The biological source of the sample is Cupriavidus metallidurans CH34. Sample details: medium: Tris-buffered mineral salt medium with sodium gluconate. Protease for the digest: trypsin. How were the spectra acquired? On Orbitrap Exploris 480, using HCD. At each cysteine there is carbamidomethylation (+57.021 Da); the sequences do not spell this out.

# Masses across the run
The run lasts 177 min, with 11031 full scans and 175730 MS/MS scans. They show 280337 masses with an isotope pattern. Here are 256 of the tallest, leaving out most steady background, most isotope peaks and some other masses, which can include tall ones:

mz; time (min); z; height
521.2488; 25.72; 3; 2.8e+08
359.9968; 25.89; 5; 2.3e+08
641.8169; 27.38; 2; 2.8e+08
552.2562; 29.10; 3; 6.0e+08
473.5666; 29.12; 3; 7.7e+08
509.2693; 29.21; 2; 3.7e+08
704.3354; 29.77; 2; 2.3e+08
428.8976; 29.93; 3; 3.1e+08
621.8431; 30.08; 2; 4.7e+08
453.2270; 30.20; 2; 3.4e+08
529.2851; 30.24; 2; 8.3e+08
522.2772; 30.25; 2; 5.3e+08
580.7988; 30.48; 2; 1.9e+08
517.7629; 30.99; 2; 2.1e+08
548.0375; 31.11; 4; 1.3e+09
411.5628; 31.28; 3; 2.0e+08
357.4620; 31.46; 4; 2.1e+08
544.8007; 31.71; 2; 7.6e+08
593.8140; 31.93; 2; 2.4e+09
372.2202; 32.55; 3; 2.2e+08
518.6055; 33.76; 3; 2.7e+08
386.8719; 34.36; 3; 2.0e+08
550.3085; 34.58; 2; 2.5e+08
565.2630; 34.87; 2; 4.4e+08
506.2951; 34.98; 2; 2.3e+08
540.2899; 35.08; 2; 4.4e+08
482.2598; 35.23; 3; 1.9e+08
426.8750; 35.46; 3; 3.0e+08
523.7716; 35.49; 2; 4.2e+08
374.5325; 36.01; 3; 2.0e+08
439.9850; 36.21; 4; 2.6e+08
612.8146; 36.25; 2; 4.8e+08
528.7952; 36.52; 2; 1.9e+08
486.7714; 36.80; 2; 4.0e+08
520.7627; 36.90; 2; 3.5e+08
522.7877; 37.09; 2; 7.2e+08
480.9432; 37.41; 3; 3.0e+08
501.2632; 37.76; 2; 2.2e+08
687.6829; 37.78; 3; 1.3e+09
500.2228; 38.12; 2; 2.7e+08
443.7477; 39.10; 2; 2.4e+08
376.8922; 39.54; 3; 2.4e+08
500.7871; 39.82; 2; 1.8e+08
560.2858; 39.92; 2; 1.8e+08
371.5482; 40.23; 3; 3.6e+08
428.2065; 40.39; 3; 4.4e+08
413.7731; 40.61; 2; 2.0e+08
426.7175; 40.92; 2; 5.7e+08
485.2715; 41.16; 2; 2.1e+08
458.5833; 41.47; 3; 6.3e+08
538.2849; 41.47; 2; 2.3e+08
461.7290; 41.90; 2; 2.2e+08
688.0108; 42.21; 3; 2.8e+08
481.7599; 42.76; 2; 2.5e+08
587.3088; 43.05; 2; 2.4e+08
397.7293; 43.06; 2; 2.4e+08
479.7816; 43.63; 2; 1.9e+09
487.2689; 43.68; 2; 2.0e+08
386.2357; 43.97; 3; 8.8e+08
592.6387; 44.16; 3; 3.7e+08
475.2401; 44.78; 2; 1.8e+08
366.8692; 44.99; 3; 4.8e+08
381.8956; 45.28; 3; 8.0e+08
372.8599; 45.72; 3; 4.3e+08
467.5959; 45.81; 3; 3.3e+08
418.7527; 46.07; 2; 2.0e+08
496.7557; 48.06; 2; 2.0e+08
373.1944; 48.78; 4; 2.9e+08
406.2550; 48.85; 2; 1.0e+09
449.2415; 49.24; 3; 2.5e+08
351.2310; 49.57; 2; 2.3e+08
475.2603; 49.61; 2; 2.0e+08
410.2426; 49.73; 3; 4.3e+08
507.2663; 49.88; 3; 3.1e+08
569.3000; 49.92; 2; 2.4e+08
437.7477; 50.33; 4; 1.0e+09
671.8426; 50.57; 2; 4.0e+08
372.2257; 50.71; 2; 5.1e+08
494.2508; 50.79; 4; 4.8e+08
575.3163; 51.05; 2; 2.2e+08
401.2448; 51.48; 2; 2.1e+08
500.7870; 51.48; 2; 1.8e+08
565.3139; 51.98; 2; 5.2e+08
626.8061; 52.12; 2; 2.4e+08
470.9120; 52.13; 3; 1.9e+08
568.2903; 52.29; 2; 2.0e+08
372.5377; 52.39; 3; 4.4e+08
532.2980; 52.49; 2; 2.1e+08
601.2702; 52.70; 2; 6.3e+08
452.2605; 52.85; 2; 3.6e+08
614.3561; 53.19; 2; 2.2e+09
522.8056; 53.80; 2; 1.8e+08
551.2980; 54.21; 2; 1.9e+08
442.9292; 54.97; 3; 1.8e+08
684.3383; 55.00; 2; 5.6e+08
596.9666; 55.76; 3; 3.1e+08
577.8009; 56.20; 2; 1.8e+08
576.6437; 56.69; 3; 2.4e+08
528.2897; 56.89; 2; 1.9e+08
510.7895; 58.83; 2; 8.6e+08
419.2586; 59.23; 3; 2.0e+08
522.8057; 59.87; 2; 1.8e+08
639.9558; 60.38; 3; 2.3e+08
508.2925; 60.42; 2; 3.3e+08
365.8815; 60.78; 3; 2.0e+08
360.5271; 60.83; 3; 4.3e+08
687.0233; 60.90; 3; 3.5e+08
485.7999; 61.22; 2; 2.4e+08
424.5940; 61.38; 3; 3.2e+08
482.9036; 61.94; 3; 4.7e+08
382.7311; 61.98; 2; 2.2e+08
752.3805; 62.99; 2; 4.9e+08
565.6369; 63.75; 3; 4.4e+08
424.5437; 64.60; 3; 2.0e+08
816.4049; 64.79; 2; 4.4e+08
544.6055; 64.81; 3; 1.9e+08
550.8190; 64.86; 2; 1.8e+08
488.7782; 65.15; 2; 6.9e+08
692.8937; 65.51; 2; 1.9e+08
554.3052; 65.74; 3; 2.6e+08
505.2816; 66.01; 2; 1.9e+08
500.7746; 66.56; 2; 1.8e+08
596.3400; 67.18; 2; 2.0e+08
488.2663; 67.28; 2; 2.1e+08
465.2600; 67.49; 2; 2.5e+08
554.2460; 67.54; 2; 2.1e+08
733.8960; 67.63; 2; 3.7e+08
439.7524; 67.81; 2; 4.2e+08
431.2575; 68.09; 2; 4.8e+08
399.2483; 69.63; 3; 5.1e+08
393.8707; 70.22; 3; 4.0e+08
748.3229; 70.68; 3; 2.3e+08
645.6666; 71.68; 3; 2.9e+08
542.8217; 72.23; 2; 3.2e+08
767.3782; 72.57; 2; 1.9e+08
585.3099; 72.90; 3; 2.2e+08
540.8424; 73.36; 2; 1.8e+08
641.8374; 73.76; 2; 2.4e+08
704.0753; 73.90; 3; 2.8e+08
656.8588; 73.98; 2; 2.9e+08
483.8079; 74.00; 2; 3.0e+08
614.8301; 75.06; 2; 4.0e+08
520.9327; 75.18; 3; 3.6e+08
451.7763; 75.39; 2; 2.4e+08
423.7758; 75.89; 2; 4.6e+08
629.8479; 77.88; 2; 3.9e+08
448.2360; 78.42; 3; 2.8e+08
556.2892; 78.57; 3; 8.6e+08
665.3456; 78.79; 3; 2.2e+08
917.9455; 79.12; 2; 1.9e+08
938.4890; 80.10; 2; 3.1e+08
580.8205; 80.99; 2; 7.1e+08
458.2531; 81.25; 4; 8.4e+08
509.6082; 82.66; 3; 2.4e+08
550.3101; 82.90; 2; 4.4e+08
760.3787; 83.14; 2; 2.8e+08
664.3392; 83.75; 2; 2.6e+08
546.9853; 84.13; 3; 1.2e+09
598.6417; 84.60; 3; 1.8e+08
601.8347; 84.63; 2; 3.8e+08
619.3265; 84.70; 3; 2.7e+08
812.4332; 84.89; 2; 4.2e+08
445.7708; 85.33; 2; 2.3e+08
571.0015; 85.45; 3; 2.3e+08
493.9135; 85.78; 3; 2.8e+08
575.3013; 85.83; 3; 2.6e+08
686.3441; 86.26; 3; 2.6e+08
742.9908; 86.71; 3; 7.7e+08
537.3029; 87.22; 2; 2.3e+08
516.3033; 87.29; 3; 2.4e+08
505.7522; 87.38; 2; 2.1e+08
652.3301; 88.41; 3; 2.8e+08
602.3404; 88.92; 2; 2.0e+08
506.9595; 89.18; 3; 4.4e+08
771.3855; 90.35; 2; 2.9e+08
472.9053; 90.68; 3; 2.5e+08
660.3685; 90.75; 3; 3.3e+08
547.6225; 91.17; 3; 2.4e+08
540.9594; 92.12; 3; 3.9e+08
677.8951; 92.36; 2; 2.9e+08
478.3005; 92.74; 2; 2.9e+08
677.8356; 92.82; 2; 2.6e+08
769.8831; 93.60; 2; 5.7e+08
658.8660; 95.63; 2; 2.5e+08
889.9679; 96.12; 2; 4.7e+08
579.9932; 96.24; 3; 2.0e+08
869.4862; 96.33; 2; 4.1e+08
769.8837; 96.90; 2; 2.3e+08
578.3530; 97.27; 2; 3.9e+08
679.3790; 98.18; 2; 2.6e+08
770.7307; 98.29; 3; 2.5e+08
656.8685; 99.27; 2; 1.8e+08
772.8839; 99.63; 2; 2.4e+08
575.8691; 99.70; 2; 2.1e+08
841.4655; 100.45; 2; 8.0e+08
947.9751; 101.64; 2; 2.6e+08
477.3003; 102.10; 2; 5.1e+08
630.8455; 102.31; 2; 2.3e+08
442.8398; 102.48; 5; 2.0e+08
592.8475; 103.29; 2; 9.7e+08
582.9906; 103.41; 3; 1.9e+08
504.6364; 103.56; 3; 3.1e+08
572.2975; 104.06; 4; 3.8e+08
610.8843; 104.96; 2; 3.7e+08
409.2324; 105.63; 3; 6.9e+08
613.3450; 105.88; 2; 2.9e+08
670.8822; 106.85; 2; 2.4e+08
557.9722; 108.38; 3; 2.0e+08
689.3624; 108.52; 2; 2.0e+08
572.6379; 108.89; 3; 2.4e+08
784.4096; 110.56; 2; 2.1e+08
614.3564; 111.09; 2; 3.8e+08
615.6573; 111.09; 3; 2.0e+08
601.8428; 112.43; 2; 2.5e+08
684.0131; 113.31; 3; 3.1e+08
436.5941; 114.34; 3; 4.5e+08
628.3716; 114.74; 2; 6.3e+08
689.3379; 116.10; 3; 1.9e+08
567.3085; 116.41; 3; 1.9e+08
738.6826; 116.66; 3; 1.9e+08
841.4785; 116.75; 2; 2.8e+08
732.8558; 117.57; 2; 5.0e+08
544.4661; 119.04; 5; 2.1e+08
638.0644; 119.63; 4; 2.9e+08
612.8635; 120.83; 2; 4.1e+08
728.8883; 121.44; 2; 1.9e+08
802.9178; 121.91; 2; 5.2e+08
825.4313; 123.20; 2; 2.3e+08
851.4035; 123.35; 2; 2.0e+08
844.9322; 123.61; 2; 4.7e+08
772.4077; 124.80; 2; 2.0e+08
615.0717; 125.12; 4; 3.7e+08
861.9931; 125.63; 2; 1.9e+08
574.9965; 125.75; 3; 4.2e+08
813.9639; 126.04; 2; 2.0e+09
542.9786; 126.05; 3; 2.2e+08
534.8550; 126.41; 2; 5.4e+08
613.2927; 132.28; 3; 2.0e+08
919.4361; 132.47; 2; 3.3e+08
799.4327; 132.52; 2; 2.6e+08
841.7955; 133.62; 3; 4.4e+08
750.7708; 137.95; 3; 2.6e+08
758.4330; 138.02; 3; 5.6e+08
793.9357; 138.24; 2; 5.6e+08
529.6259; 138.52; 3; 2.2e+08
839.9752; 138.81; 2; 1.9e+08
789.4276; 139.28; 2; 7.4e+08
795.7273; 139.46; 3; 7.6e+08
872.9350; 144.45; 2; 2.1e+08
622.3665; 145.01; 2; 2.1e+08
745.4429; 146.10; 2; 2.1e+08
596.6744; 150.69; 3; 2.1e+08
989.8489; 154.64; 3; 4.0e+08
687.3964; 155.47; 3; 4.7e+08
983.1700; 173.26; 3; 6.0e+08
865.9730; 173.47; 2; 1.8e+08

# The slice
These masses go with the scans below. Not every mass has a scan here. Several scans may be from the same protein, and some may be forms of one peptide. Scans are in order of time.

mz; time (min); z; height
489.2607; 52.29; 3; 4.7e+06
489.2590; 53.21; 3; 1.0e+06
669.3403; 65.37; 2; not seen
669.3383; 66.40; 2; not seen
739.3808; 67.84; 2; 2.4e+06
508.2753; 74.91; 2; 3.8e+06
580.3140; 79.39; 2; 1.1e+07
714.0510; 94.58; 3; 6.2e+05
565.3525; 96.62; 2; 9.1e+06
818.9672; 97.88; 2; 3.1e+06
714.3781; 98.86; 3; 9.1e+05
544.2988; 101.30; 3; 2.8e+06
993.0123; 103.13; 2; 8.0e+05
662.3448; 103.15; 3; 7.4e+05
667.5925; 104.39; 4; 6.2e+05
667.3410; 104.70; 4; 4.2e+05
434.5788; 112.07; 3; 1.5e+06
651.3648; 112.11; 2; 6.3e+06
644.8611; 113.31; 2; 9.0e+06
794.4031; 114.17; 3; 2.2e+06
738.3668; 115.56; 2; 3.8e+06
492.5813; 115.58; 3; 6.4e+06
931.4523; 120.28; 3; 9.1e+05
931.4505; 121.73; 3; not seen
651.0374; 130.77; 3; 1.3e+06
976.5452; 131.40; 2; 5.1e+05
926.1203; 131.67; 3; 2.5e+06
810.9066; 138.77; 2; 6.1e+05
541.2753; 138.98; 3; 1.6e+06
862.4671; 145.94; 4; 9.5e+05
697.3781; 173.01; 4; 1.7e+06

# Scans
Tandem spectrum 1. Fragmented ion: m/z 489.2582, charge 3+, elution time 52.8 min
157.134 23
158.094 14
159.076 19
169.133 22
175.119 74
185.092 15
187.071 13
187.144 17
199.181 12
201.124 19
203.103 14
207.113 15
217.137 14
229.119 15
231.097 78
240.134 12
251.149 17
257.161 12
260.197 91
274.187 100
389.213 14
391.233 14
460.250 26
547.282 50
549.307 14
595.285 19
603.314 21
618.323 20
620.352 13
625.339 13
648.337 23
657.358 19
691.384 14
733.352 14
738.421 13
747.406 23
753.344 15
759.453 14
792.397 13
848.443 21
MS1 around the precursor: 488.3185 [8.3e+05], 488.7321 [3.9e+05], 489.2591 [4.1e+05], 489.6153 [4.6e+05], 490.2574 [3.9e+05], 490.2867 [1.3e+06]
Fragment matches: y1-NH3 = 158.094, y1 = 175.119, y2-NH3 = 257.161, y2 = 274.187, y3 = 389.213, y4 = 460.250, y5 = 547.282, y6 = 618.323, y7 = 733.352, b8 = 848.443
Leading candidate: KVLSFGTDASADVR (prob. 99%)
Protein: UDP-N-acetylmuramoyl-tripeptide--D-alanyl-D-alanine ligase (murF, Q1LIM2)

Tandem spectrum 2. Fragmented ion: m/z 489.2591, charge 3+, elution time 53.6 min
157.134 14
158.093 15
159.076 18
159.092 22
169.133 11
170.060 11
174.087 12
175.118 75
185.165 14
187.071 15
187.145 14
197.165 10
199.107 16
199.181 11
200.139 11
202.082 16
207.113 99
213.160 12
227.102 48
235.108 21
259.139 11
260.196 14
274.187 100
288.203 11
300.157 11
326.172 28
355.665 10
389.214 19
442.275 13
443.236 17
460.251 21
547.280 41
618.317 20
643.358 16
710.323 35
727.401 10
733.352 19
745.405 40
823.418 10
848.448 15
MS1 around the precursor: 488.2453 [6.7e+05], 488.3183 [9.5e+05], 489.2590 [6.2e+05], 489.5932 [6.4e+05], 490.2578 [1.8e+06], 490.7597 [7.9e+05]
Same precursor as scan 1. Shared peaks include scan 1's b8, y1, y2, y3, y4, y5, y6 and y7.
Fragment matches: y1-NH3 = 158.093, y1 = 175.118, y2 = 274.187, y3 = 389.214, y4 = 460.251, y5 = 547.280, y6 = 618.317, y7 = 733.352, b8 = 848.448
Leading candidate: KVLSFGTDASADVR (prob. 99%)
Protein: UDP-N-acetylmuramoyl-tripeptide--D-alanyl-D-alanine ligase (murF, Q1LIM2)

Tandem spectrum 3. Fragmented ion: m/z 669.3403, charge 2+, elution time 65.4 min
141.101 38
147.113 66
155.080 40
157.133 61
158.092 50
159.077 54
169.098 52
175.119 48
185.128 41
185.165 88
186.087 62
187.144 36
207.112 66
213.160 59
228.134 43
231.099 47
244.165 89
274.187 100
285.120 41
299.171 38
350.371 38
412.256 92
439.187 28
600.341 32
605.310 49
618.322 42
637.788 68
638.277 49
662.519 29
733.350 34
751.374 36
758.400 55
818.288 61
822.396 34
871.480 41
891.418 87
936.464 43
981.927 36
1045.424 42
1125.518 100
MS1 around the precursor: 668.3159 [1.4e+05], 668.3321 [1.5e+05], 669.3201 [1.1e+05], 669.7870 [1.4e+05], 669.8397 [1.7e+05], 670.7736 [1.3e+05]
Relative to scan 1, this peptide measures about 128.09 Da lighter. The peaks in common include that scan's y1, y2, y6 and y7.
Fragment matches: y1-NH3 = 158.092, y1 = 175.119, a2 = 185.165, b2 = 213.160, y2 = 274.187, y6 = 618.322, y7 = 733.350, y9 = 891.418, y11 = 1125.518
Leading candidate: VLSFGTDASADVR (prob. 99%)
Protein: UDP-N-acetylmuramoyl-tripeptide--D-alanyl-D-alanine ligase (murF, Q1LIM2)

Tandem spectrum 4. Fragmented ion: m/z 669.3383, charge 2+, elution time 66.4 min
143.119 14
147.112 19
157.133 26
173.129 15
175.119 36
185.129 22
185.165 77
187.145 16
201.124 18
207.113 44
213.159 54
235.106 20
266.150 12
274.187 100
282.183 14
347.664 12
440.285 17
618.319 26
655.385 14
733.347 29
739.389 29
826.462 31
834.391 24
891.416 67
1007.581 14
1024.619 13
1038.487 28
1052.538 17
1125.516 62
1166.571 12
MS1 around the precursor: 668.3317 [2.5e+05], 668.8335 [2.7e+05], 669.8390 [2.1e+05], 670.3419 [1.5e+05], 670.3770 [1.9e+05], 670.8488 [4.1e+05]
The same precursor as scan 3. Shared peaks include scan 3's b2, y1, y2, y6, y7, y9 and y11.
Fragment matches: internal-LS-CO = 173.129, y1 = 175.119, a2 = 185.165, internal-LS = 201.124, internal-SF-CO = 207.113, b2 = 213.159, internal-SF = 235.106, y2 = 274.187, b3-H2O = 282.183, y6 = 618.319, y7 = 733.347, y8 = 834.391, y9 = 891.416, y10 = 1038.487, y11 = 1125.516
Leading candidate: VLSFGTDASADVR (prob. 99%)
Protein: UDP-N-acetylmuramoyl-tripeptide--D-alanyl-D-alanine ligase (murF, Q1LIM2)

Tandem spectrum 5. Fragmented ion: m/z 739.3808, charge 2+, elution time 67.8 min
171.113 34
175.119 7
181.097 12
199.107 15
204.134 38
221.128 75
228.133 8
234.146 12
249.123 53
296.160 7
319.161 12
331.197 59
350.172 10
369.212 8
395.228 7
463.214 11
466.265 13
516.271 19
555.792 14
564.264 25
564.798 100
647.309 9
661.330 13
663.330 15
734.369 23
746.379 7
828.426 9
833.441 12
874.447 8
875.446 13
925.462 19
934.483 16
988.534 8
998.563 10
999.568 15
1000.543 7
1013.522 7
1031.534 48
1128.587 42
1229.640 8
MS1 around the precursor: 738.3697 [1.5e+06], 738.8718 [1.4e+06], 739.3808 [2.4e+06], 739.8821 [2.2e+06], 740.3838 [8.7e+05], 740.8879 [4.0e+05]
Fragment matches: internal-VA = 171.113, internal-TP-H2O = 181.097, internal-TP = 199.107, y2 = 204.134, a2 = 221.128, b2 = 249.123, internal-TPP = 296.160, y3 = 319.161, b3 = 350.172, internal-PTVA = 369.212, internal-PPTV = 395.228, y5 = 463.214, internal-PPTVA = 466.265, y11++ = 516.271, y12-H2O++ = 555.792, y6 = 564.264, y12++ = 564.798, y7 = 663.330, y8 = 734.369, y9 = 833.441, y10 = 934.483, y11-H2O = 1013.522, y11 = 1031.534, y12 = 1128.587, y13 = 1229.640
Leading candidate: TFTPPTVAVTGSN(+0.98)GK (prob. 99%)
Protein: UDP-N-acetylmuramoyl-tripeptide--D-alanyl-D-alanine ligase (murF, Q1LIM2)

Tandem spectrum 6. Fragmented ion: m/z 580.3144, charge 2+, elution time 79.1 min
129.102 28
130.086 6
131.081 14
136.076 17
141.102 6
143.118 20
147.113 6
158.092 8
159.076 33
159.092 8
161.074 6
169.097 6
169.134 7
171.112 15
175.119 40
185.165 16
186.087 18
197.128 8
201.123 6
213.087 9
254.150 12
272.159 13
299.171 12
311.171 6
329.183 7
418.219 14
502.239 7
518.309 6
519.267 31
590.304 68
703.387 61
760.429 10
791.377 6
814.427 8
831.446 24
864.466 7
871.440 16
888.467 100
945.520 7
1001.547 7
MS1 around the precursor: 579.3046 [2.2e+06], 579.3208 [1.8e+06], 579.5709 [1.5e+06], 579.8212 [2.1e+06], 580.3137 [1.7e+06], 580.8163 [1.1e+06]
Fragment matches: a2 = 131.081, internal-GL-CO = 143.118, y1-NH3 = 158.092, b2 = 159.076, imm. W = 159.092, internal-GL = 171.112, y1 = 175.119, internal-GQ = 186.087, b3-H2O = 254.150, b3 = 272.159, internal-LGQ = 299.171, b4-H2O = 311.171, b4 = 329.183, y3 = 418.219, y4-NH3 = 502.239, y4 = 519.267, y5 = 590.304, y6 = 703.387, y7-NH3 = 814.427, y7 = 831.446, y8-NH3 = 871.440, y8 = 888.467, y9 = 1001.547
Leading candidate: TGLGQLATGWR (prob. 99%)
Protein: UDP-N-acetylmuramoyl-tripeptide--D-alanyl-D-alanine ligase (murF, Q1LIM2)

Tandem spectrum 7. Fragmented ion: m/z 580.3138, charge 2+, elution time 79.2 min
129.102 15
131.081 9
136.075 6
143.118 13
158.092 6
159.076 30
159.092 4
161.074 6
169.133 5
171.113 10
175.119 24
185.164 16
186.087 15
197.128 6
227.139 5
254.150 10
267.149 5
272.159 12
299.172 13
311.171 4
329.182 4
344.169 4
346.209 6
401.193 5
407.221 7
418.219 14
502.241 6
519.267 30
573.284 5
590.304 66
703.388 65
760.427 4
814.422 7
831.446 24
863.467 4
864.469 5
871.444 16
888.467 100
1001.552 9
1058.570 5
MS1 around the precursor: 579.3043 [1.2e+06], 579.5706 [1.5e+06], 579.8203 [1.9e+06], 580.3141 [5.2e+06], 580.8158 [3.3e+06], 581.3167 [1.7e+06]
The same precursor as scan 6 and at about the same time. Recurring here: that scan's y1, y3, y4, y5, y6, y7, y8 and y9.
Fragment matches: a2 = 131.081, internal-GL-CO = 143.118, y1-NH3 = 158.092, b2 = 159.076, imm. W = 159.092, internal-GL = 171.113, y1 = 175.119, internal-GQ = 186.087, b3-H2O = 254.150, b3 = 272.159, internal-LGQ = 299.172, b4-H2O = 311.171, b4 = 329.182, y2-NH3 = 344.169, y3-NH3 = 401.193, y7-H2O++ = 407.221, y3 = 418.219, y4-NH3 = 502.241, y4 = 519.267, y5 = 590.304, y6 = 703.388, y7-NH3 = 814.422, y7 = 831.446, y8-NH3 = 871.444, y8 = 888.467, y9 = 1001.552, y10 = 1058.570
Leading candidate: TGLGQLATGWR (prob. 99%)
Protein: UDP-N-acetylmuramoyl-tripeptide--D-alanyl-D-alanine ligase (murF, Q1LIM2)

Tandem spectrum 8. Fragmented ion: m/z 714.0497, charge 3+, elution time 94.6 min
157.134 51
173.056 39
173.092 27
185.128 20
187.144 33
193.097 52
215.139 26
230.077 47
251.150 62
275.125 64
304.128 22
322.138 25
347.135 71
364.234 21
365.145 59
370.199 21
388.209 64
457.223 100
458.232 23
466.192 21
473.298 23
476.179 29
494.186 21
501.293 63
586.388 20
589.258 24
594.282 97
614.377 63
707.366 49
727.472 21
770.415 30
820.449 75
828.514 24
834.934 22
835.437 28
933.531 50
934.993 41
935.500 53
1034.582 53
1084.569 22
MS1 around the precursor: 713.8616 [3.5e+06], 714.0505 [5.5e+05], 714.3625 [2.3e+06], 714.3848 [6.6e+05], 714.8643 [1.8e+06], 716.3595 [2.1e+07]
Fragment matches: b2 = 173.092, y14++ = 770.415, y15++ = 834.934, y15++ 13C = 835.437, y17++ = 934.993, y17++ 13C = 935.500
Leading candidate: ATVSLENGVQVLDVTAPDRR (prob. 60%)
Protein: UDP-N-acetylmuramoyl-tripeptide--D-alanyl-D-alanine ligase (murF, Q1LIM2), if the peptide is right

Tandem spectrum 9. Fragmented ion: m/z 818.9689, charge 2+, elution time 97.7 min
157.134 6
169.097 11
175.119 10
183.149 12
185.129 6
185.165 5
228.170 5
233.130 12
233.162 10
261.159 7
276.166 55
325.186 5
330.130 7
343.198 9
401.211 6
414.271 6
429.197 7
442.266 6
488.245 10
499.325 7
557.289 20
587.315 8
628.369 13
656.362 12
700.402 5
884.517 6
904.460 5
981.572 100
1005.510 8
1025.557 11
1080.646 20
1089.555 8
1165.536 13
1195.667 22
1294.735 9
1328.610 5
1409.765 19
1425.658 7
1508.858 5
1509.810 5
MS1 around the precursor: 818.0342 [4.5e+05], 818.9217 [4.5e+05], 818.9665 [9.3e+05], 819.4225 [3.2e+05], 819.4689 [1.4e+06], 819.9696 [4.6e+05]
Fragment matches: internal-AL-CO = 157.134, internal-PA = 169.097, y1 = 175.119, internal-AL = 185.129, b2 = 228.170, y2 = 276.166, b3-H2O = 325.186, internal-DVD = 330.130, b3 = 343.198, a4 = 414.271, internal-VDVD = 429.197, b4 = 442.266, y4 = 488.245, b5 = 557.289, y5 = 587.315, a6 = 628.369, b6 = 656.362, y6 = 700.402, y8 = 884.517, y9 = 981.572, y10 = 1080.646, y11 = 1195.667, y12 = 1294.735, y13 = 1409.765
Leading candidate: KVDVDVPALIVPDTR (prob. 99%)
Protein: UDP-N-acetylmuramoyl-tripeptide--D-alanyl-D-alanine ligase (murF, Q1LIM2)

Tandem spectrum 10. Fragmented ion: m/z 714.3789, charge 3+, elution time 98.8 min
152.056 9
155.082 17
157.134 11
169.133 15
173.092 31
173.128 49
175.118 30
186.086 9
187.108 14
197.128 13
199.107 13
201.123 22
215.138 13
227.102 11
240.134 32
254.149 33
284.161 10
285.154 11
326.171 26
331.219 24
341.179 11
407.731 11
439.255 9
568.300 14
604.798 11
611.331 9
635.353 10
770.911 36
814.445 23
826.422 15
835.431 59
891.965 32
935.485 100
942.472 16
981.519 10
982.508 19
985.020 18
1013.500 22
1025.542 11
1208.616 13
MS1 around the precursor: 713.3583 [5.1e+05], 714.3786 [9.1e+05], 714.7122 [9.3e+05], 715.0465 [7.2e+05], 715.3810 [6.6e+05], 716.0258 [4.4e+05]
Fragment matches: b2-H2O = 155.082, b2 = 173.092, internal-TV-CO = 173.128, y1 = 175.118, internal-VS = 187.108, internal-TV = 201.123, b3-H2O = 254.149, internal-GVQ = 285.154, y2 = 331.219, b4-H2O = 341.179, y7++ = 407.731, y11++ = 635.353, y14++ = 770.911, y7 = 814.445, y15-H2O++ = 826.422, y15++ = 835.431, y16++ = 891.965, y17++ = 935.485, y18++ = 985.020, y9-NH3 = 1025.542
Leading candidate: ATVSLEN(+0.98)GVQVLDVTAPDRR (prob. 80%)
Protein: UDP-N-acetylmuramoyl-tripeptide--D-alanyl-D-alanine ligase (murF, Q1LIM2), if the peptide is right

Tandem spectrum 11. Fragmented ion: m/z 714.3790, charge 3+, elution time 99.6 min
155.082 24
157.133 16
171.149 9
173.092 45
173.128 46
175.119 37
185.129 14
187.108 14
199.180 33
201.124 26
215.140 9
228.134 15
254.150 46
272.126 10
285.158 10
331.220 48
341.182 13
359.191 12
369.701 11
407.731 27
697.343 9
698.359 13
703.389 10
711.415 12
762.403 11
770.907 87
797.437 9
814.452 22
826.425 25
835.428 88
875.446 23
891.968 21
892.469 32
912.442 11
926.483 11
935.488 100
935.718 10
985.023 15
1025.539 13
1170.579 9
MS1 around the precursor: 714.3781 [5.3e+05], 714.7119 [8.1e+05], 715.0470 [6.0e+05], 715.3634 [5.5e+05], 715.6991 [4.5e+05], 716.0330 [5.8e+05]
Fragment matches: b2-H2O = 155.082, b2 = 173.092, internal-TV-CO = 173.128, y1 = 175.119, internal-VS = 187.108, internal-TV = 201.124, internal-VQ = 228.134, b3-H2O = 254.150, internal-N(+0.98)GV = 272.126, internal-GVQ = 285.158, y2 = 331.220, b4-H2O = 341.182, b4 = 359.191, y7++ = 407.731, y6-NH3 = 698.359, y14++ = 770.907, y7 = 814.452, y15-H2O++ = 826.425, y15++ = 835.428, y16++ = 891.968, y16++ 13C = 892.469, y17-H2O++ = 926.483, y17++ = 935.488, y18++ = 985.023, y9-NH3 = 1025.539
Leading candidate: ATVSLEN(+0.98)GVQVLDVTAPDRR (prob. 75%) / ATVSLENGVQ(+0.98)VLDVTAPDRR (prob. 5%)
Protein: UDP-N-acetylmuramoyl-tripeptide--D-alanyl-D-alanine ligase (murF, Q1LIM2), if the peptide is right

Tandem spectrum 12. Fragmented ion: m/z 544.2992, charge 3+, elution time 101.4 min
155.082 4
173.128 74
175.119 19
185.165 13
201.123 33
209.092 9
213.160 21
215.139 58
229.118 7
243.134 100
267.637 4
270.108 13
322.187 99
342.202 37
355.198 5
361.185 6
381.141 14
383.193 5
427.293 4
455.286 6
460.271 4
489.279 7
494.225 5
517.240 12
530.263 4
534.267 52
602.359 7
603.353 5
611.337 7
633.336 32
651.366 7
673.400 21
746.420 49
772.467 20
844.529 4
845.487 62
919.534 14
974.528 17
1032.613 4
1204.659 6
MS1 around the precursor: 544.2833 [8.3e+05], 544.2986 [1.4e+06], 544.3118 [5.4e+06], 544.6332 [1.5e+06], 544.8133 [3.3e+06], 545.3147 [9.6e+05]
Fragment matches: a2 = 173.128, y1 = 175.119, b2 = 201.123, internal-PGD = 270.108, y3 = 361.185, internal-VEPG = 383.193, y8++ = 460.271, y4 = 489.279, internal-PGDLF = 530.263, y5 = 602.359, y12++ = 651.366, y6 = 673.400, y7 = 772.467, y8 = 919.534, y9 = 1032.613, y11 = 1204.659
Leading candidate: TVEPGDLFVALKGER (prob. 99%)
Protein: UDP-N-acetylmuramoyl-tripeptide--D-alanyl-D-alanine ligase (murF, Q1LIM2)
Apparently also in the isolation window: IEVLVPDFR/2 at m/z 544.31, with b2 = 243.134, y2 = 322.187, b3 = 342.202, b4 = 455.286, y4 = 534.267, y5 = 633.336, y6 = 746.420, y7 = 845.487, y8 = 974.528

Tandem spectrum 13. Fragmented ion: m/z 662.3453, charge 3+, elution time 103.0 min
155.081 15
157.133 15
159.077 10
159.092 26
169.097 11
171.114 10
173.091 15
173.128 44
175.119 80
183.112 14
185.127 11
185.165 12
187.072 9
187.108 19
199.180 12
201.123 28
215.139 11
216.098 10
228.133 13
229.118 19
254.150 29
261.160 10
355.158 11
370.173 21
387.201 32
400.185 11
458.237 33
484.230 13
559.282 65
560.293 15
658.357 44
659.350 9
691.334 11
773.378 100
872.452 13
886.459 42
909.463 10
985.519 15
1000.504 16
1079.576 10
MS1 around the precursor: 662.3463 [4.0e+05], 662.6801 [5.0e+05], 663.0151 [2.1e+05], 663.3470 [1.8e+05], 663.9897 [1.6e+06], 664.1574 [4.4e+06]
Fragment matches: b2-H2O = 155.081, internal-AP = 169.097, b2 = 173.091, internal-TV-CO = 173.128, y1 = 175.119, internal-TV-H2O = 183.112, internal-VS = 187.108, internal-TV = 201.123, internal-VQ = 228.133, internal-LD = 229.118, b3-H2O = 254.150, y3-NH3 = 370.173, y3 = 387.201, internal-N(+0.98)GVQ = 400.185, y4 = 458.237, y5 = 559.282, y6 = 658.357, b8 = 773.378, b9 = 872.452, y8 = 886.459, y9 = 985.519, b10 = 1000.504
Leading candidate: ATVSLEN(+0.98)GVQVLDVTAPDR (prob. 90%)
Protein: UDP-N-acetylmuramoyl-tripeptide--D-alanyl-D-alanine ligase (murF, Q1LIM2)

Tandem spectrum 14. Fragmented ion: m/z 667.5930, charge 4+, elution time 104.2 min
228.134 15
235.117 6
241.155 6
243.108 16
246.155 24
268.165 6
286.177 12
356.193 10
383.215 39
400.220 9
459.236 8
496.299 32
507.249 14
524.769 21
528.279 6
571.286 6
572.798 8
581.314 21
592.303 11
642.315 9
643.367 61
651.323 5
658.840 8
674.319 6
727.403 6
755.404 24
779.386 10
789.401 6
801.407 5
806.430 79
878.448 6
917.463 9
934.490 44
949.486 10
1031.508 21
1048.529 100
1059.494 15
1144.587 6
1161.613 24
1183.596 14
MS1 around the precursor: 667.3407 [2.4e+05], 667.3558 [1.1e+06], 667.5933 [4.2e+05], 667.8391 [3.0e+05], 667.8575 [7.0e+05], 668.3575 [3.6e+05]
Fragment matches: internal-GGGA = 243.108, y2 = 246.155, b5 = 571.286, y12++ = 592.303, b6 = 642.315, y7 = 651.323, b7 = 755.404, y8 = 779.386, y9 = 878.448, y10 = 949.486, y21++ = 1048.529, y12 = 1183.596
Leading candidate: ERGIDALWATGELAPHAVQAYGGGAR at M+1 (prob. 90%)
Protein: UDP-N-acetylmuramoyl-tripeptide--D-alanyl-D-alanine ligase (murF, Q1LIM2)

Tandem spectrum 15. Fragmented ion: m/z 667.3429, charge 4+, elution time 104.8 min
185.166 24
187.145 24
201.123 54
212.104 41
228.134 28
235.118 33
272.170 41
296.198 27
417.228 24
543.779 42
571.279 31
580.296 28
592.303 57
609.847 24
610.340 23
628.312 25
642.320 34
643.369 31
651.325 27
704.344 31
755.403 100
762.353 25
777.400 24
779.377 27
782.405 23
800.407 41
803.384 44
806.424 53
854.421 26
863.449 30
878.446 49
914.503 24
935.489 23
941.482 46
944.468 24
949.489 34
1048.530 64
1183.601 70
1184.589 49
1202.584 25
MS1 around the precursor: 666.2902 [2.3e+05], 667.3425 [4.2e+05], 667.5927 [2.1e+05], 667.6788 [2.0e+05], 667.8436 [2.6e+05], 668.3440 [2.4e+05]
Fragment matches: internal-VQ = 228.134, internal-PH = 235.118, y5 = 417.228, y11++ = 543.779, b5 = 571.279, y12++ = 592.303, b6 = 642.320, y7 = 651.325, b7 = 755.403, y8-NH3 = 762.353, y16++ = 777.400, y8 = 779.377, b15-NH3++ = 782.405, y18-H2O++ = 854.421, y18++ = 863.449, y9 = 878.446, b18-H2O++ = 935.489, b8 = 941.482, y10 = 949.489, y21++ = 1048.530, y12 = 1183.601, b24-NH3++ = 1202.584
Leading candidate: ERGIDALWATGELAPHAVQAYGGGAR (prob. 90%)
Protein: UDP-N-acetylmuramoyl-tripeptide--D-alanyl-D-alanine ligase (murF, Q1LIM2)

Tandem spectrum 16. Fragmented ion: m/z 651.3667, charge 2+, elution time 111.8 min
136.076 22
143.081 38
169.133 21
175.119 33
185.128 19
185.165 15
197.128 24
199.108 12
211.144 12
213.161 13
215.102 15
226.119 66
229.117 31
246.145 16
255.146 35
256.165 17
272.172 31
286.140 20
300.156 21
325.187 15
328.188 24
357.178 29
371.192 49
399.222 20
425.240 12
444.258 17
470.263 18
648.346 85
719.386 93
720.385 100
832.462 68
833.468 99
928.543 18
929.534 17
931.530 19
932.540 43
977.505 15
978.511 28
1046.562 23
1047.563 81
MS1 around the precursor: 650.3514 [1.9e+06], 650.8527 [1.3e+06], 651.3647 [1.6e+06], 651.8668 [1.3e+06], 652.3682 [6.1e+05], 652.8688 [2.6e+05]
Fragment matches: b2 = 143.081, y1 = 175.119, y2-NH3 = 255.146, b3 = 256.165, y2 = 272.172, internal-AID = 300.156, internal-IDV = 328.188, b4 = 371.192, internal-AIDV = 399.222, y4 = 444.258, b5 = 470.263, y6 = 648.346, y7 = 719.386, y8 = 832.462, y9 = 931.530, y10 = 1046.562
Leading candidate: AAIDVLAGFATPR (prob. 99%)
Protein: UDP-N-acetylmuramoyl-tripeptide--D-alanyl-D-alanine ligase (murF, Q1LIM2)

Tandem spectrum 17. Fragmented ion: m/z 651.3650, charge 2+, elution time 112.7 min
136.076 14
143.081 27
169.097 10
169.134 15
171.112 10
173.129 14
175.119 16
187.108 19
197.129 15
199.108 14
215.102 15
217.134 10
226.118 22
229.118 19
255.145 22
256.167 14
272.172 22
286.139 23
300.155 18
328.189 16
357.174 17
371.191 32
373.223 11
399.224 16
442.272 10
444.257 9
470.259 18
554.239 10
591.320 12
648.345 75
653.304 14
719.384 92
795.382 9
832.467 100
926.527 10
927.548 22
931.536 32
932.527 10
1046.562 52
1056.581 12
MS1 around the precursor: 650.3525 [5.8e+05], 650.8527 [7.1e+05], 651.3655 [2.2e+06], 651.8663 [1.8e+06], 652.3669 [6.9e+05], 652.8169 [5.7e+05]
The same precursor as scan 16. The peaks in common include scan 16's y1, y2, y4, y6, y7, y8, y9 and y10.
Fragment matches: b2 = 143.081, internal-TP-CO = 171.112, y1 = 175.119, internal-DV-CO = 187.108, internal-TP = 199.108, internal-DV = 215.102, internal-ID = 229.118, y2-NH3 = 255.145, b3 = 256.167, y2 = 272.172, internal-AID = 300.155, internal-IDV = 328.189, b4 = 371.191, y3 = 373.223, internal-AIDV = 399.224, y4 = 444.257, b5 = 470.259, y5 = 591.320, y6 = 648.345, y7 = 719.384, y8 = 832.467, y9 = 931.536, y10 = 1046.562
Leading candidate: AAIDVLAGFATPR (prob. 99%)
Protein: UDP-N-acetylmuramoyl-tripeptide--D-alanyl-D-alanine ligase (murF, Q1LIM2)

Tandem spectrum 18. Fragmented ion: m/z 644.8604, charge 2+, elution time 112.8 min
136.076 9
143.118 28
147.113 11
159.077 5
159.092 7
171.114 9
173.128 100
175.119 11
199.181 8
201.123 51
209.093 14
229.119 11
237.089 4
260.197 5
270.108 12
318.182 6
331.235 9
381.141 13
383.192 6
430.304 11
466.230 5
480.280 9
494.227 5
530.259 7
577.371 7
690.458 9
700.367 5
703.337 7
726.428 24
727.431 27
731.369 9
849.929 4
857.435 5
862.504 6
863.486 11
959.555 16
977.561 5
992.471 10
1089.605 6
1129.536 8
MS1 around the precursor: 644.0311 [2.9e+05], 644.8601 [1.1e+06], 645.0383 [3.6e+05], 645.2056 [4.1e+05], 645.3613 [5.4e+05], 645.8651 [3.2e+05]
Against scan 12, the neutral mass is about 342.17 Da lighter. Shared peaks include scan 12's b2. Moved by the same mass: scan 12's y4 to 147.113 (y1 here), y5 to 260.197 (y2 here), y6 to 331.235 (y3 here), y7 to 430.304 (y4 here), y8 to 577.371 (y5 here).
Fragment matches: internal-VA-CO = 143.118, y1 = 147.113, internal-VA = 171.114, a2 = 173.128, b2 = 201.123, internal-VE = 229.119, y2 = 260.197, internal-PGD = 270.108, internal-FVA = 318.182, y3 = 331.235, internal-VEPG = 383.192, y4 = 430.304, b5-H2O = 466.230, y9++ = 480.280, internal-PGDLF = 530.259, y5 = 577.371, y6 = 690.458, y8 = 862.504, y9 = 959.555
Leading candidate: TVEPGDLFVALK (prob. 99%)
Protein: UDP-N-acetylmuramoyl-tripeptide--D-alanyl-D-alanine ligase (murF, Q1LIM2)

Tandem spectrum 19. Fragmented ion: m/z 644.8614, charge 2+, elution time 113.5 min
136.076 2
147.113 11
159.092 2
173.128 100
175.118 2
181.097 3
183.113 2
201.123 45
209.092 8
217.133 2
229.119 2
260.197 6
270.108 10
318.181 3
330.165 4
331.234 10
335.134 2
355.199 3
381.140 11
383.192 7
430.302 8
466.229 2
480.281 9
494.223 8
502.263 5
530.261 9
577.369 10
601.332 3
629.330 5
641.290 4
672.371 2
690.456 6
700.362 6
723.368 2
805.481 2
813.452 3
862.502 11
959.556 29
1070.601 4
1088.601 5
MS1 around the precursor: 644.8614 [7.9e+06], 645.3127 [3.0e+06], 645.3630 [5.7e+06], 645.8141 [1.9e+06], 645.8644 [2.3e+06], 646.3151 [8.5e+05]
The same precursor as scan 18. The peaks in common include that scan's y2, y3, y4, y5, y6, y8, y9 and y9++.
Fragment matches: y1 = 147.113, a2 = 173.128, b2-H2O = 183.113, b2 = 201.123, internal-VE = 229.119, y2 = 260.197, internal-PGD = 270.108, internal-FVA = 318.181, b3 = 330.165, y3 = 331.234, internal-VEPG = 383.192, y4 = 430.302, b5-H2O = 466.229, y9++ = 480.281, internal-PGDLF = 530.261, y5 = 577.369, internal-PGDLFV = 629.330, y6 = 690.456, y7 = 805.481, y8 = 862.502, y9 = 959.556, y10 = 1088.601
Leading candidate: TVEPGDLFVALK (prob. 99%)
Protein: UDP-N-acetylmuramoyl-tripeptide--D-alanyl-D-alanine ligase (murF, Q1LIM2)

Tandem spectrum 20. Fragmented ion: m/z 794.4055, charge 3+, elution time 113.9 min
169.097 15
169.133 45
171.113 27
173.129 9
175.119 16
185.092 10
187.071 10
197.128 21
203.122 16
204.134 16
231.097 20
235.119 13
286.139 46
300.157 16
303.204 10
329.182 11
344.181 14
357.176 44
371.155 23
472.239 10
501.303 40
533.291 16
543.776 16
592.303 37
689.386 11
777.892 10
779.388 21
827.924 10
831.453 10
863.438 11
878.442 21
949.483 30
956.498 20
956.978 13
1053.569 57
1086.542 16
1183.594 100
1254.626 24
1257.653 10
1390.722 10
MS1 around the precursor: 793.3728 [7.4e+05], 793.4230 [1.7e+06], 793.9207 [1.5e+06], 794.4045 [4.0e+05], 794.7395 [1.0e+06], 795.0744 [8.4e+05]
Compared with scan 15, this peptide measures about 285.15 Da lighter. Shared peaks include that scan's y8, y9, y10, y11++, y12, y12++ and y18++. Moved by the same mass: scan 15's b5 to 286.139 (b3 here), b6 to 357.176 (b4 here).
Fragment matches: internal-AP = 169.097, b2 = 171.113, y1 = 175.119, internal-DA = 187.071, internal-PH = 235.119, b3 = 286.139, internal-IDA = 300.157, a4 = 329.182, b4 = 357.176, y11++ = 543.776, y12++ = 592.303, y8 = 779.388, y17++ = 827.924, y18++ = 863.438, y9 = 878.442, y10 = 949.483, y11 = 1086.542, y12 = 1183.594, y13 = 1254.626
Leading candidate: GIDALWATGELAPHAVQAYGGGAR (prob. 99%)
Protein: UDP-N-acetylmuramoyl-tripeptide--D-alanyl-D-alanine ligase (murF, Q1LIM2)

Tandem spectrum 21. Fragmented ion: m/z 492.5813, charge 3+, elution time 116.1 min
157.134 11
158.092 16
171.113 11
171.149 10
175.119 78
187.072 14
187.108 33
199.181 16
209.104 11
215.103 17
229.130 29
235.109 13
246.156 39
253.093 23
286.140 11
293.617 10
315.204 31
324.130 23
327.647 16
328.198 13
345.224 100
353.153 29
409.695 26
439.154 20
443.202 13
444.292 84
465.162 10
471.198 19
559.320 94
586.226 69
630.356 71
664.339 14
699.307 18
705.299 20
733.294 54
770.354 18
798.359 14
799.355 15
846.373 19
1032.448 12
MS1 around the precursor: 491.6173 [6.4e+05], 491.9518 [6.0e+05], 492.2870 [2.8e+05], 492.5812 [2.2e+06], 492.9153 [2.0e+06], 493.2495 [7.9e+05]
Fragment matches: y1-NH3 = 158.092, internal-VA = 171.113, y1 = 175.119, internal-DA = 187.072, internal-DV-CO = 187.108, internal-AH = 209.104, internal-DV = 215.103, y2-NH3 = 229.130, a2 = 235.109, y2 = 246.156, internal-HD = 253.093, internal-ADV = 286.140, b5++ = 293.617, internal-DAH = 324.130, y3-NH3 = 328.198, y3 = 345.224, internal-DAHD = 439.154, a4 = 443.202, y4 = 444.292, b4 = 471.198, y5 = 559.320, b5 = 586.226, y6 = 630.356, a6 = 705.299, b6 = 733.294, b7 = 846.373, b9 = 1032.448
Leading candidate: FDAHDFLADVVAR (prob. 99%)
Protein: UDP-N-acetylmuramoyl-tripeptide--D-alanyl-D-alanine ligase (murF, Q1LIM2)

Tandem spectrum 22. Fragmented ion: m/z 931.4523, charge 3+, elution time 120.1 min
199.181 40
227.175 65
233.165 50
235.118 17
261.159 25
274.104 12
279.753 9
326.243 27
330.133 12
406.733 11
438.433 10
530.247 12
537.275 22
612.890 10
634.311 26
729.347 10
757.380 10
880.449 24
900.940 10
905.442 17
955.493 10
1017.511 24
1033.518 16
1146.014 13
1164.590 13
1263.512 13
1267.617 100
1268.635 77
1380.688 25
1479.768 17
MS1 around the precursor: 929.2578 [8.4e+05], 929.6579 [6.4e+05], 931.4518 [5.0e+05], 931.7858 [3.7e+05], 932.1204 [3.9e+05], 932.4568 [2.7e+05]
Fragment matches: a2 = 199.181, b2 = 227.175, b3 = 326.243, y5 = 537.275, y8 = 880.449, y9 = 1017.511
Leading candidate: LLVLGDM(+15.99)GEVGDQGPMFHTEIGAYAR (prob. 40%) / LLVLGDMGEVGDQGPM(+15.99)FHTEIGAYAR (prob. 20%)
Protein: UDP-N-acetylmuramoyl-tripeptide--D-alanyl-D-alanine ligase (murF, Q1LIM2), if the peptide is right

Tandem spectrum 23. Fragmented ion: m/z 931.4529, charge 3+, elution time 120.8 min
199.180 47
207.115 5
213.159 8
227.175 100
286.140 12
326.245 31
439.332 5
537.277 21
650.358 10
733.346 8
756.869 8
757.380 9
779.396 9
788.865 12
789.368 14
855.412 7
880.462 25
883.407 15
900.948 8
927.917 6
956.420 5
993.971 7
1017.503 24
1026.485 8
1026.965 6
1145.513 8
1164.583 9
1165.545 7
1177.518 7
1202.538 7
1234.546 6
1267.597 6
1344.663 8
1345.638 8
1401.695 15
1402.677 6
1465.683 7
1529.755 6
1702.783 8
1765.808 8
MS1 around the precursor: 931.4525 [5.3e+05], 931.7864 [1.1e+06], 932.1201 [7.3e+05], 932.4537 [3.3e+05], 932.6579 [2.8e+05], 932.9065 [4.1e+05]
Fragment matches: a2 = 199.180, internal-LV = 213.159, b2 = 227.175, internal-LGD = 286.140, b3 = 326.245, b4 = 439.332, y5 = 537.277, y6 = 650.358, y13++ = 733.346, y7 = 779.396, y14-NH3++ = 788.865, y14-NH3++ 13C = 789.368, y8 = 880.462, y16++ = 883.407, y9 = 1017.503, y22-CH4SO++ = 1145.513, y10 = 1164.583, y22++ = 1177.518, y12-CH4SO = 1344.663, y13-CH4SO = 1401.695, y13 = 1465.683, y14-CH4SO = 1529.755, y16 = 1765.808
Leading candidate: LLVLGDMGEVGDQGPM(+15.99)FHTEIGAYAR (prob. 90%)
Protein: UDP-N-acetylmuramoyl-tripeptide--D-alanyl-D-alanine ligase (murF, Q1LIM2)

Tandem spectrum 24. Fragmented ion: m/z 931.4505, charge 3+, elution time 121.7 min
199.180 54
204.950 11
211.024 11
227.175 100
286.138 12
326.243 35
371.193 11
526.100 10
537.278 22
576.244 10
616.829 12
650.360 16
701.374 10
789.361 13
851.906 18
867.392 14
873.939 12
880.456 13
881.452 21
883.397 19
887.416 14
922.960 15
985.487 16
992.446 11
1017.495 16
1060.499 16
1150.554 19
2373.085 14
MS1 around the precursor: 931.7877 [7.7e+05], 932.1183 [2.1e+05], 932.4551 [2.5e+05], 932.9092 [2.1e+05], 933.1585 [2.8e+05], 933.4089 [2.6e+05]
The same precursor as scan 23. The peaks in common include scan 23's b2, b3, y5, y6, y8 and y16++.
Fragment matches: a2 = 199.180, b2 = 227.175, internal-LGD = 286.138, b3 = 326.243, internal-EIGA = 371.193, y5 = 537.278, y6 = 650.360, y8 = 880.456, y16++ = 883.397
Leading candidate: LLVLGDMGEVGDQGPM(+15.99)FHTEIGAYAR (prob. 85%) / LLVLGDM(+15.99)GEVGDQGPMFHTEIGAYAR (prob. 5%)
Protein: UDP-N-acetylmuramoyl-tripeptide--D-alanyl-D-alanine ligase (murF, Q1LIM2)

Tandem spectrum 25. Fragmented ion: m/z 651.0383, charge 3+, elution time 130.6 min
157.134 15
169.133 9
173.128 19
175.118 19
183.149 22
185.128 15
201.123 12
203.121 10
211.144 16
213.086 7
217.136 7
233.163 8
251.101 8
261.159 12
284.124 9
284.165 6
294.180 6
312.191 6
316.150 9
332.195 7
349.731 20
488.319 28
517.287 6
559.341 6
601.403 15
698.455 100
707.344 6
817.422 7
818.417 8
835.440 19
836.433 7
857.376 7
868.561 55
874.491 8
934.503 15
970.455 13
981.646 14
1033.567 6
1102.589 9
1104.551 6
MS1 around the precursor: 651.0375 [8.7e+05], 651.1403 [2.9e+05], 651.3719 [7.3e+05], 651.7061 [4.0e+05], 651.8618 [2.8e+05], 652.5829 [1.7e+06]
Fragment matches: a2 = 157.134, internal-TV-CO = 173.128, y1 = 175.118, internal-LP-CO = 183.149, b2 = 185.128, internal-TV = 201.123, internal-LP = 211.144, internal-PLT-H2O = 294.180, internal-PLT = 312.191, y6++ = 349.731, y4 = 488.319, y5 = 601.403, y6 = 698.455, y8 = 868.561, b10 = 970.455, y9 = 981.646
Leading candidate: LATGGNLNNDIGLPLTVLR (prob. 90%)
Protein: UDP-N-acetylmuramoyl-tripeptide--D-alanyl-D-alanine ligase (murF, Q1LIM2)

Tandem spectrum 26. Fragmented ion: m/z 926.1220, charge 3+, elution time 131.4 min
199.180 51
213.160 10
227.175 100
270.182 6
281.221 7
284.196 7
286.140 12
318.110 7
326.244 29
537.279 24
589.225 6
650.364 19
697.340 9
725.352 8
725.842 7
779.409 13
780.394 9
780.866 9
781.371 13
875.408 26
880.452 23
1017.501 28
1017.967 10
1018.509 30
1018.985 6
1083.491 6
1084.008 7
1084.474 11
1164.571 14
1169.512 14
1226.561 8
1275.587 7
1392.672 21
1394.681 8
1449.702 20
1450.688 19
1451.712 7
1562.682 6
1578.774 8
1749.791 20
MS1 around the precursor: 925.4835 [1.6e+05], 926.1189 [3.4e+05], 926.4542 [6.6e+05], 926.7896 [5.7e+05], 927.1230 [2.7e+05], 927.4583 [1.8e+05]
Against scan 24, this peptide measures about 15.99 Da lighter. Recurring here: that scan's b2, b3, y5, y6 and y8. Moved by the same mass, divided by the ion's charge: that scan's y16++ to 875.408.
Fragment matches: a2 = 199.180, internal-LV = 213.160, b2 = 227.175, internal-VLG = 270.182, internal-LGD = 286.140, internal-MGE = 318.110, b3 = 326.244, y5 = 537.279, y6 = 650.364, y13++ = 725.352, y7 = 779.409, y14-NH3++ = 780.866, y14-NH3++ 13C = 781.371, y16++ = 875.408, y8 = 880.452, y9 = 1017.501, y19++ = 1017.967, y9 13C = 1018.509, y20++ = 1083.491, y10 = 1164.571, y22++ = 1169.512, y24++ = 1275.587, y12 = 1392.672, y13 = 1449.702, y16 = 1749.791
Leading candidate: LLVLGDMGEVGDQGPMFHTEIGAYAR (prob. 99%)
Protein: UDP-N-acetylmuramoyl-tripeptide--D-alanyl-D-alanine ligase (murF, Q1LIM2)

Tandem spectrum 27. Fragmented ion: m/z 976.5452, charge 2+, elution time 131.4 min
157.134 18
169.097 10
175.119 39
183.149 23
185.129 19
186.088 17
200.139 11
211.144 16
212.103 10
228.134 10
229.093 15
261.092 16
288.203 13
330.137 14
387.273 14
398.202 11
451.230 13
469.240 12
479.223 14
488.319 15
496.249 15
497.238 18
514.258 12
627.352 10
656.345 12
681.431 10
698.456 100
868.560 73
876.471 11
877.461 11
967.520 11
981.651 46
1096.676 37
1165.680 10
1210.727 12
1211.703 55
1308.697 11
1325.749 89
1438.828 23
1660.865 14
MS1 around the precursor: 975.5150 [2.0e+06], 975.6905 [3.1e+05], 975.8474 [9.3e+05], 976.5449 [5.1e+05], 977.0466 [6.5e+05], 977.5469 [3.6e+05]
Relative to scan 25, the neutral mass is about 0.98 Da heavier. Recurring here: scan 25's b2, y1, y4, y6, y8 and y9.
Fragment matches: a2 = 157.134, y1 = 175.119, internal-LP-CO = 183.149, b2 = 185.129, internal-NL-CO = 200.139, internal-LP = 211.144, internal-NL = 228.134, internal-GGN = 229.093, y2 = 288.203, y3 = 387.273, y4 = 488.319, b6-H2O = 496.249, b6-NH3 = 497.238, b6 = 514.258, b7 = 627.352, y6-NH3 = 681.431, y6 = 698.456, y8 = 868.560, y9 = 981.651, y10 = 1096.676, y11 = 1211.703, y12 = 1325.749, y13 = 1438.828
Leading candidate: LATGGNLNN(+0.98)DIGLPLTVLR (prob. 90%) / LATGGNLN(+0.98)NDIGLPLTVLR (prob. 5%)
Protein: UDP-N-acetylmuramoyl-tripeptide--D-alanyl-D-alanine ligase (murF, Q1LIM2)

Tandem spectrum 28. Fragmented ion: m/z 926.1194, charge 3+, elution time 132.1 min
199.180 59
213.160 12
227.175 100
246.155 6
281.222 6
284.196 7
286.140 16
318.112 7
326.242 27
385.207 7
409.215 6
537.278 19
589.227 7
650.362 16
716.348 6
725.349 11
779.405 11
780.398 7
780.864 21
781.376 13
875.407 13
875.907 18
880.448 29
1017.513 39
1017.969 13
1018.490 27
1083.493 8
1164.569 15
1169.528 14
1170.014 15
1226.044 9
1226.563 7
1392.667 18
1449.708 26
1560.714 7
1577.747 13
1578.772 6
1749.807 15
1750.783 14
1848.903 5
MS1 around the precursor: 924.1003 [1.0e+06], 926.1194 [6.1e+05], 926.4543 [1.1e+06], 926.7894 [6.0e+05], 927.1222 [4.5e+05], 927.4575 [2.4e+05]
Same precursor as scan 26. The peaks in common include scan 26's y12, y13, y13++, y16, y16++, y19++, y20++ and y22++.
Fragment matches: a2 = 199.180, internal-LV = 213.160, b2 = 227.175, y2 = 246.155, internal-LGD = 286.140, internal-MGE = 318.112, b3 = 326.242, internal-VLGD = 385.207, y3 = 409.215, y5 = 537.278, y6 = 650.362, y13-H2O++ = 716.348, y13++ = 725.349, y7 = 779.405, y14-NH3++ = 780.864, y16++ = 875.407, y16++ 13C = 875.907, y8 = 880.448, y9 = 1017.513, y19++ = 1017.969, y20++ = 1083.493, y10 = 1164.569, y22++ = 1169.528, y23++ = 1226.044, y12 = 1392.667, y13 = 1449.708, y14-NH3 = 1560.714, y14 = 1577.747, y16 = 1749.807, y17 = 1848.903
Leading candidate: LLVLGDMGEVGDQGPMFHTEIGAYAR (prob. 99%)
Protein: UDP-N-acetylmuramoyl-tripeptide--D-alanyl-D-alanine ligase (murF, Q1LIM2)

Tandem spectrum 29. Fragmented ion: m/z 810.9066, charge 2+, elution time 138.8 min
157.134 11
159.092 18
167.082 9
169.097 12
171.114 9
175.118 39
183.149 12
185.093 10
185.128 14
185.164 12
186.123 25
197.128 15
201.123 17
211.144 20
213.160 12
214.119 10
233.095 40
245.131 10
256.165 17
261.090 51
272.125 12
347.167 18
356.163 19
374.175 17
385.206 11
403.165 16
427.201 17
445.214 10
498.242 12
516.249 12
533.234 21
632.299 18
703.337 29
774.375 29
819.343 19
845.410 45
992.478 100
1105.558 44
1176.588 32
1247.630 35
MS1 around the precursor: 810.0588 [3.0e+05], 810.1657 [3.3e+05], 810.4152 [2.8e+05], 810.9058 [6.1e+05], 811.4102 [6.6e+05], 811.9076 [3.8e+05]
Fragment matches: internal-IA-CO = 157.134, internal-AV = 171.114, y1 = 175.118, internal-IA = 185.128, internal-AAA = 214.119, a2 = 233.095, internal-MI = 245.131, internal-IAA = 256.165, b2 = 261.090, y3 = 347.167, b3-H2O = 356.163, b3 = 374.175, b4-H2O = 427.201, b4 = 445.214, b5-H2O = 498.242, b5 = 516.249, y5 = 533.234, y6 = 632.299, y7 = 703.337, y8 = 774.375, y9 = 845.410, y10 = 992.478, y11 = 1105.558, y12 = 1176.588, y13 = 1247.630
Leading candidate: EMIAAIFAAAVGEGDR (prob. 99%)
Protein: UDP-N-acetylmuramoyl-tripeptide--D-alanyl-D-alanine ligase (murF, Q1LIM2)

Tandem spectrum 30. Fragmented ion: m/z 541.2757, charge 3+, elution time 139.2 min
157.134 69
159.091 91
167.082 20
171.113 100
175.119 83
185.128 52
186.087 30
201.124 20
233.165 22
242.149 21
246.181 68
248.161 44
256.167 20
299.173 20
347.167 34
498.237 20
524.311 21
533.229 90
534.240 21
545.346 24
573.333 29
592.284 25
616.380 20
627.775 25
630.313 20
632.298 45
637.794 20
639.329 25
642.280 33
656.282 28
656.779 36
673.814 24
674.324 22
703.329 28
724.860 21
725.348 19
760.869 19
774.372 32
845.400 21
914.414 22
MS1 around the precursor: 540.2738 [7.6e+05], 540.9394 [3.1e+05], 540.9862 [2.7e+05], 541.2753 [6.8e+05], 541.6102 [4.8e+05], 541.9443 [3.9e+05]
Fragment matches: y1 = 175.119, internal-AAV = 242.149, internal-IAA = 256.167, y3 = 347.167, b5-H2O = 498.237, y5 = 533.229, y6 = 632.298, y7 = 703.329, y8 = 774.372, y9 = 845.400
Leading candidate: EMIAAIFAAAVGEGDR at M+1 (prob. 90%)
Protein: UDP-N-acetylmuramoyl-tripeptide--D-alanyl-D-alanine ligase (murF, Q1LIM2)

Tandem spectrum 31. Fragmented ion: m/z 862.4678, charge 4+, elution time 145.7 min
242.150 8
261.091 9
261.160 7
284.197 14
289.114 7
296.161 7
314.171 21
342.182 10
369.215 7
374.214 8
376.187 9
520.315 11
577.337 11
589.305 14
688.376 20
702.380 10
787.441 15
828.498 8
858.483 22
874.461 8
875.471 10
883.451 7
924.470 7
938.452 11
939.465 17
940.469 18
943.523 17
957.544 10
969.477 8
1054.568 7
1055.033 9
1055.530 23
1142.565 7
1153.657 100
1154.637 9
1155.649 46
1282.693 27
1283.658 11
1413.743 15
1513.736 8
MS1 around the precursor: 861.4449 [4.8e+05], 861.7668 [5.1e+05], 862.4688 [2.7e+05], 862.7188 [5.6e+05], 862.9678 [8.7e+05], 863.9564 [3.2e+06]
Fragment matches: internal-LAG = 242.150, b3 = 284.197, internal-PTVA = 369.215, y3 = 374.214, y5 = 589.305, y6 = 688.376, y7 = 787.441, y8 = 858.483, y9 = 957.544, y11 = 1155.649
Leading candidate: LAVLELGMNHPGETIYLAGIAQPTVAVVTNAQR (prob. 90%)
Protein: UDP-N-acetylmuramoyl-tripeptide--D-alanyl-D-alanine ligase (murF, Q1LIM2)

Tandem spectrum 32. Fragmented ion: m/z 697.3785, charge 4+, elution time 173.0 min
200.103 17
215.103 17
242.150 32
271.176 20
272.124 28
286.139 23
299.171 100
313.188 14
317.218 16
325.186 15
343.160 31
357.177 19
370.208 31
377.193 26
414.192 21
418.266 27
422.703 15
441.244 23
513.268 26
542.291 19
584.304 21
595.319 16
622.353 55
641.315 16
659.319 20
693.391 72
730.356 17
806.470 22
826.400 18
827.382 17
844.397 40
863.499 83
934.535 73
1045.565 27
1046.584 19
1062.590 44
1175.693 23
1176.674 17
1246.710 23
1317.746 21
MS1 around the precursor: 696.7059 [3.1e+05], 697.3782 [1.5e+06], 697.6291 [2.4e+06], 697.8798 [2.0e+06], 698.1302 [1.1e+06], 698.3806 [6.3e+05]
Fragment matches: internal-QA = 200.103, internal-VD = 215.103, internal-IQ = 242.150, a3 = 271.176, internal-GVD = 272.124, internal-DVA = 286.139, b3 = 299.171, internal-AIQ = 313.188, y3 = 317.218, internal-AGVD = 343.160, internal-DVAA = 357.177, b4 = 370.208, y4 = 418.266, b5 = 441.244, b6 = 542.291, b7-H2O = 595.319, y6 = 622.353, y7 = 693.391, y8 = 806.470, b9 = 844.397, y9 = 863.499, y10 = 934.535, y11-NH3 = 1045.565, y11 = 1062.590, y13 = 1246.710, y14 = 1317.746
Leading candidate: NALAATACALAAGVDVAAIQAGIAGFTAVK (prob. 99%)
Protein: UDP-N-acetylmuramoyl-tripeptide--D-alanyl-D-alanine ligase (murF, Q1LIM2)

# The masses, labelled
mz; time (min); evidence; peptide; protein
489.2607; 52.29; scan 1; KVLSFGTDASADVR; murF
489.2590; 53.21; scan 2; KVLSFGTDASADVR; murF
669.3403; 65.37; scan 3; VLSFGTDASADVR; murF
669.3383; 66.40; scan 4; VLSFGTDASADVR; murF
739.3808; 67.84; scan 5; TFTPPTVAVTGSN(+0.98)GK; murF
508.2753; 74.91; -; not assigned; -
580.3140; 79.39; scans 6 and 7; TGLGQLATGWR; murF
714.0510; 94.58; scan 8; ATVSLENGVQVLDVTAPDRR (uncertain); murF, if the peptide is right
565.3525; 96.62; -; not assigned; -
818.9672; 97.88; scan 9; KVDVDVPALIVPDTR; murF
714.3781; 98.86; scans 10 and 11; ATVSLEN(+0.98)GVQVLDVTAPDRR (uncertain); murF, if the peptide is right
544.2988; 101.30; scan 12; TVEPGDLFVALKGER; murF
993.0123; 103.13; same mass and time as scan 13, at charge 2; ATVSLEN(+0.98)GVQVLDVTAPDR; murF
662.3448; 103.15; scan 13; ATVSLEN(+0.98)GVQVLDVTAPDR; murF
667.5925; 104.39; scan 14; ERGIDALWATGELAPHAVQAYGGGAR at M+1; murF
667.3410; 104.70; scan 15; ERGIDALWATGELAPHAVQAYGGGAR; murF
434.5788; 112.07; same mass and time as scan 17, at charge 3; AAIDVLAGFATPR; murF
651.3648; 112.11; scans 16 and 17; AAIDVLAGFATPR; murF
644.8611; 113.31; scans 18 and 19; TVEPGDLFVALK; murF
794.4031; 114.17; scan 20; GIDALWATGELAPHAVQAYGGGAR; murF
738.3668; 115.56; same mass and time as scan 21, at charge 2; FDAHDFLADVVAR; murF
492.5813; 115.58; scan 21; FDAHDFLADVVAR; murF
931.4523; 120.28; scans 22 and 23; LLVLGDMGEVGDQGPM(+15.99)FHTEIGAYAR; murF
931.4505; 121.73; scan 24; LLVLGDMGEVGDQGPM(+15.99)FHTEIGAYAR (site uncertain); murF
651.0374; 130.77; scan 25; LATGGNLNNDIGLPLTVLR; murF
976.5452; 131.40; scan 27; LATGGNLNN(+0.98)DIGLPLTVLR (site uncertain); murF
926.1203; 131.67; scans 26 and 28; LLVLGDMGEVGDQGPMFHTEIGAYAR; murF
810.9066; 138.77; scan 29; EMIAAIFAAAVGEGDR; murF
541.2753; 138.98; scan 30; EMIAAIFAAAVGEGDR at M+1; murF
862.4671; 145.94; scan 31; LAVLELGMNHPGETIYLAGIAQPTVAVVTNAQR; murF
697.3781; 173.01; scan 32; NALAATACALAAGVDVAAIQAGIAGFTAVK; murF

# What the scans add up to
- Scans 1, 2, 3, 4, 5, 6, 7, 9, 12, 13, 14, 15, 16, 17, 18, 19, 20, 21, 23, 24, 25, 26, 27, 28, 29, 30, 31 and 32: 17 peptides of UDP-N-acetylmuramoyl-tripeptide--D-alanyl-D-alanine ligase (murF, Q1LIM2). These scans cover residues 38-65, 75-100, 102-116, 121-155, 162-194, 247-279, 295-324 and 352-416 of its 466 residues. Scans 8, 10, 11 and 22 may belong here too.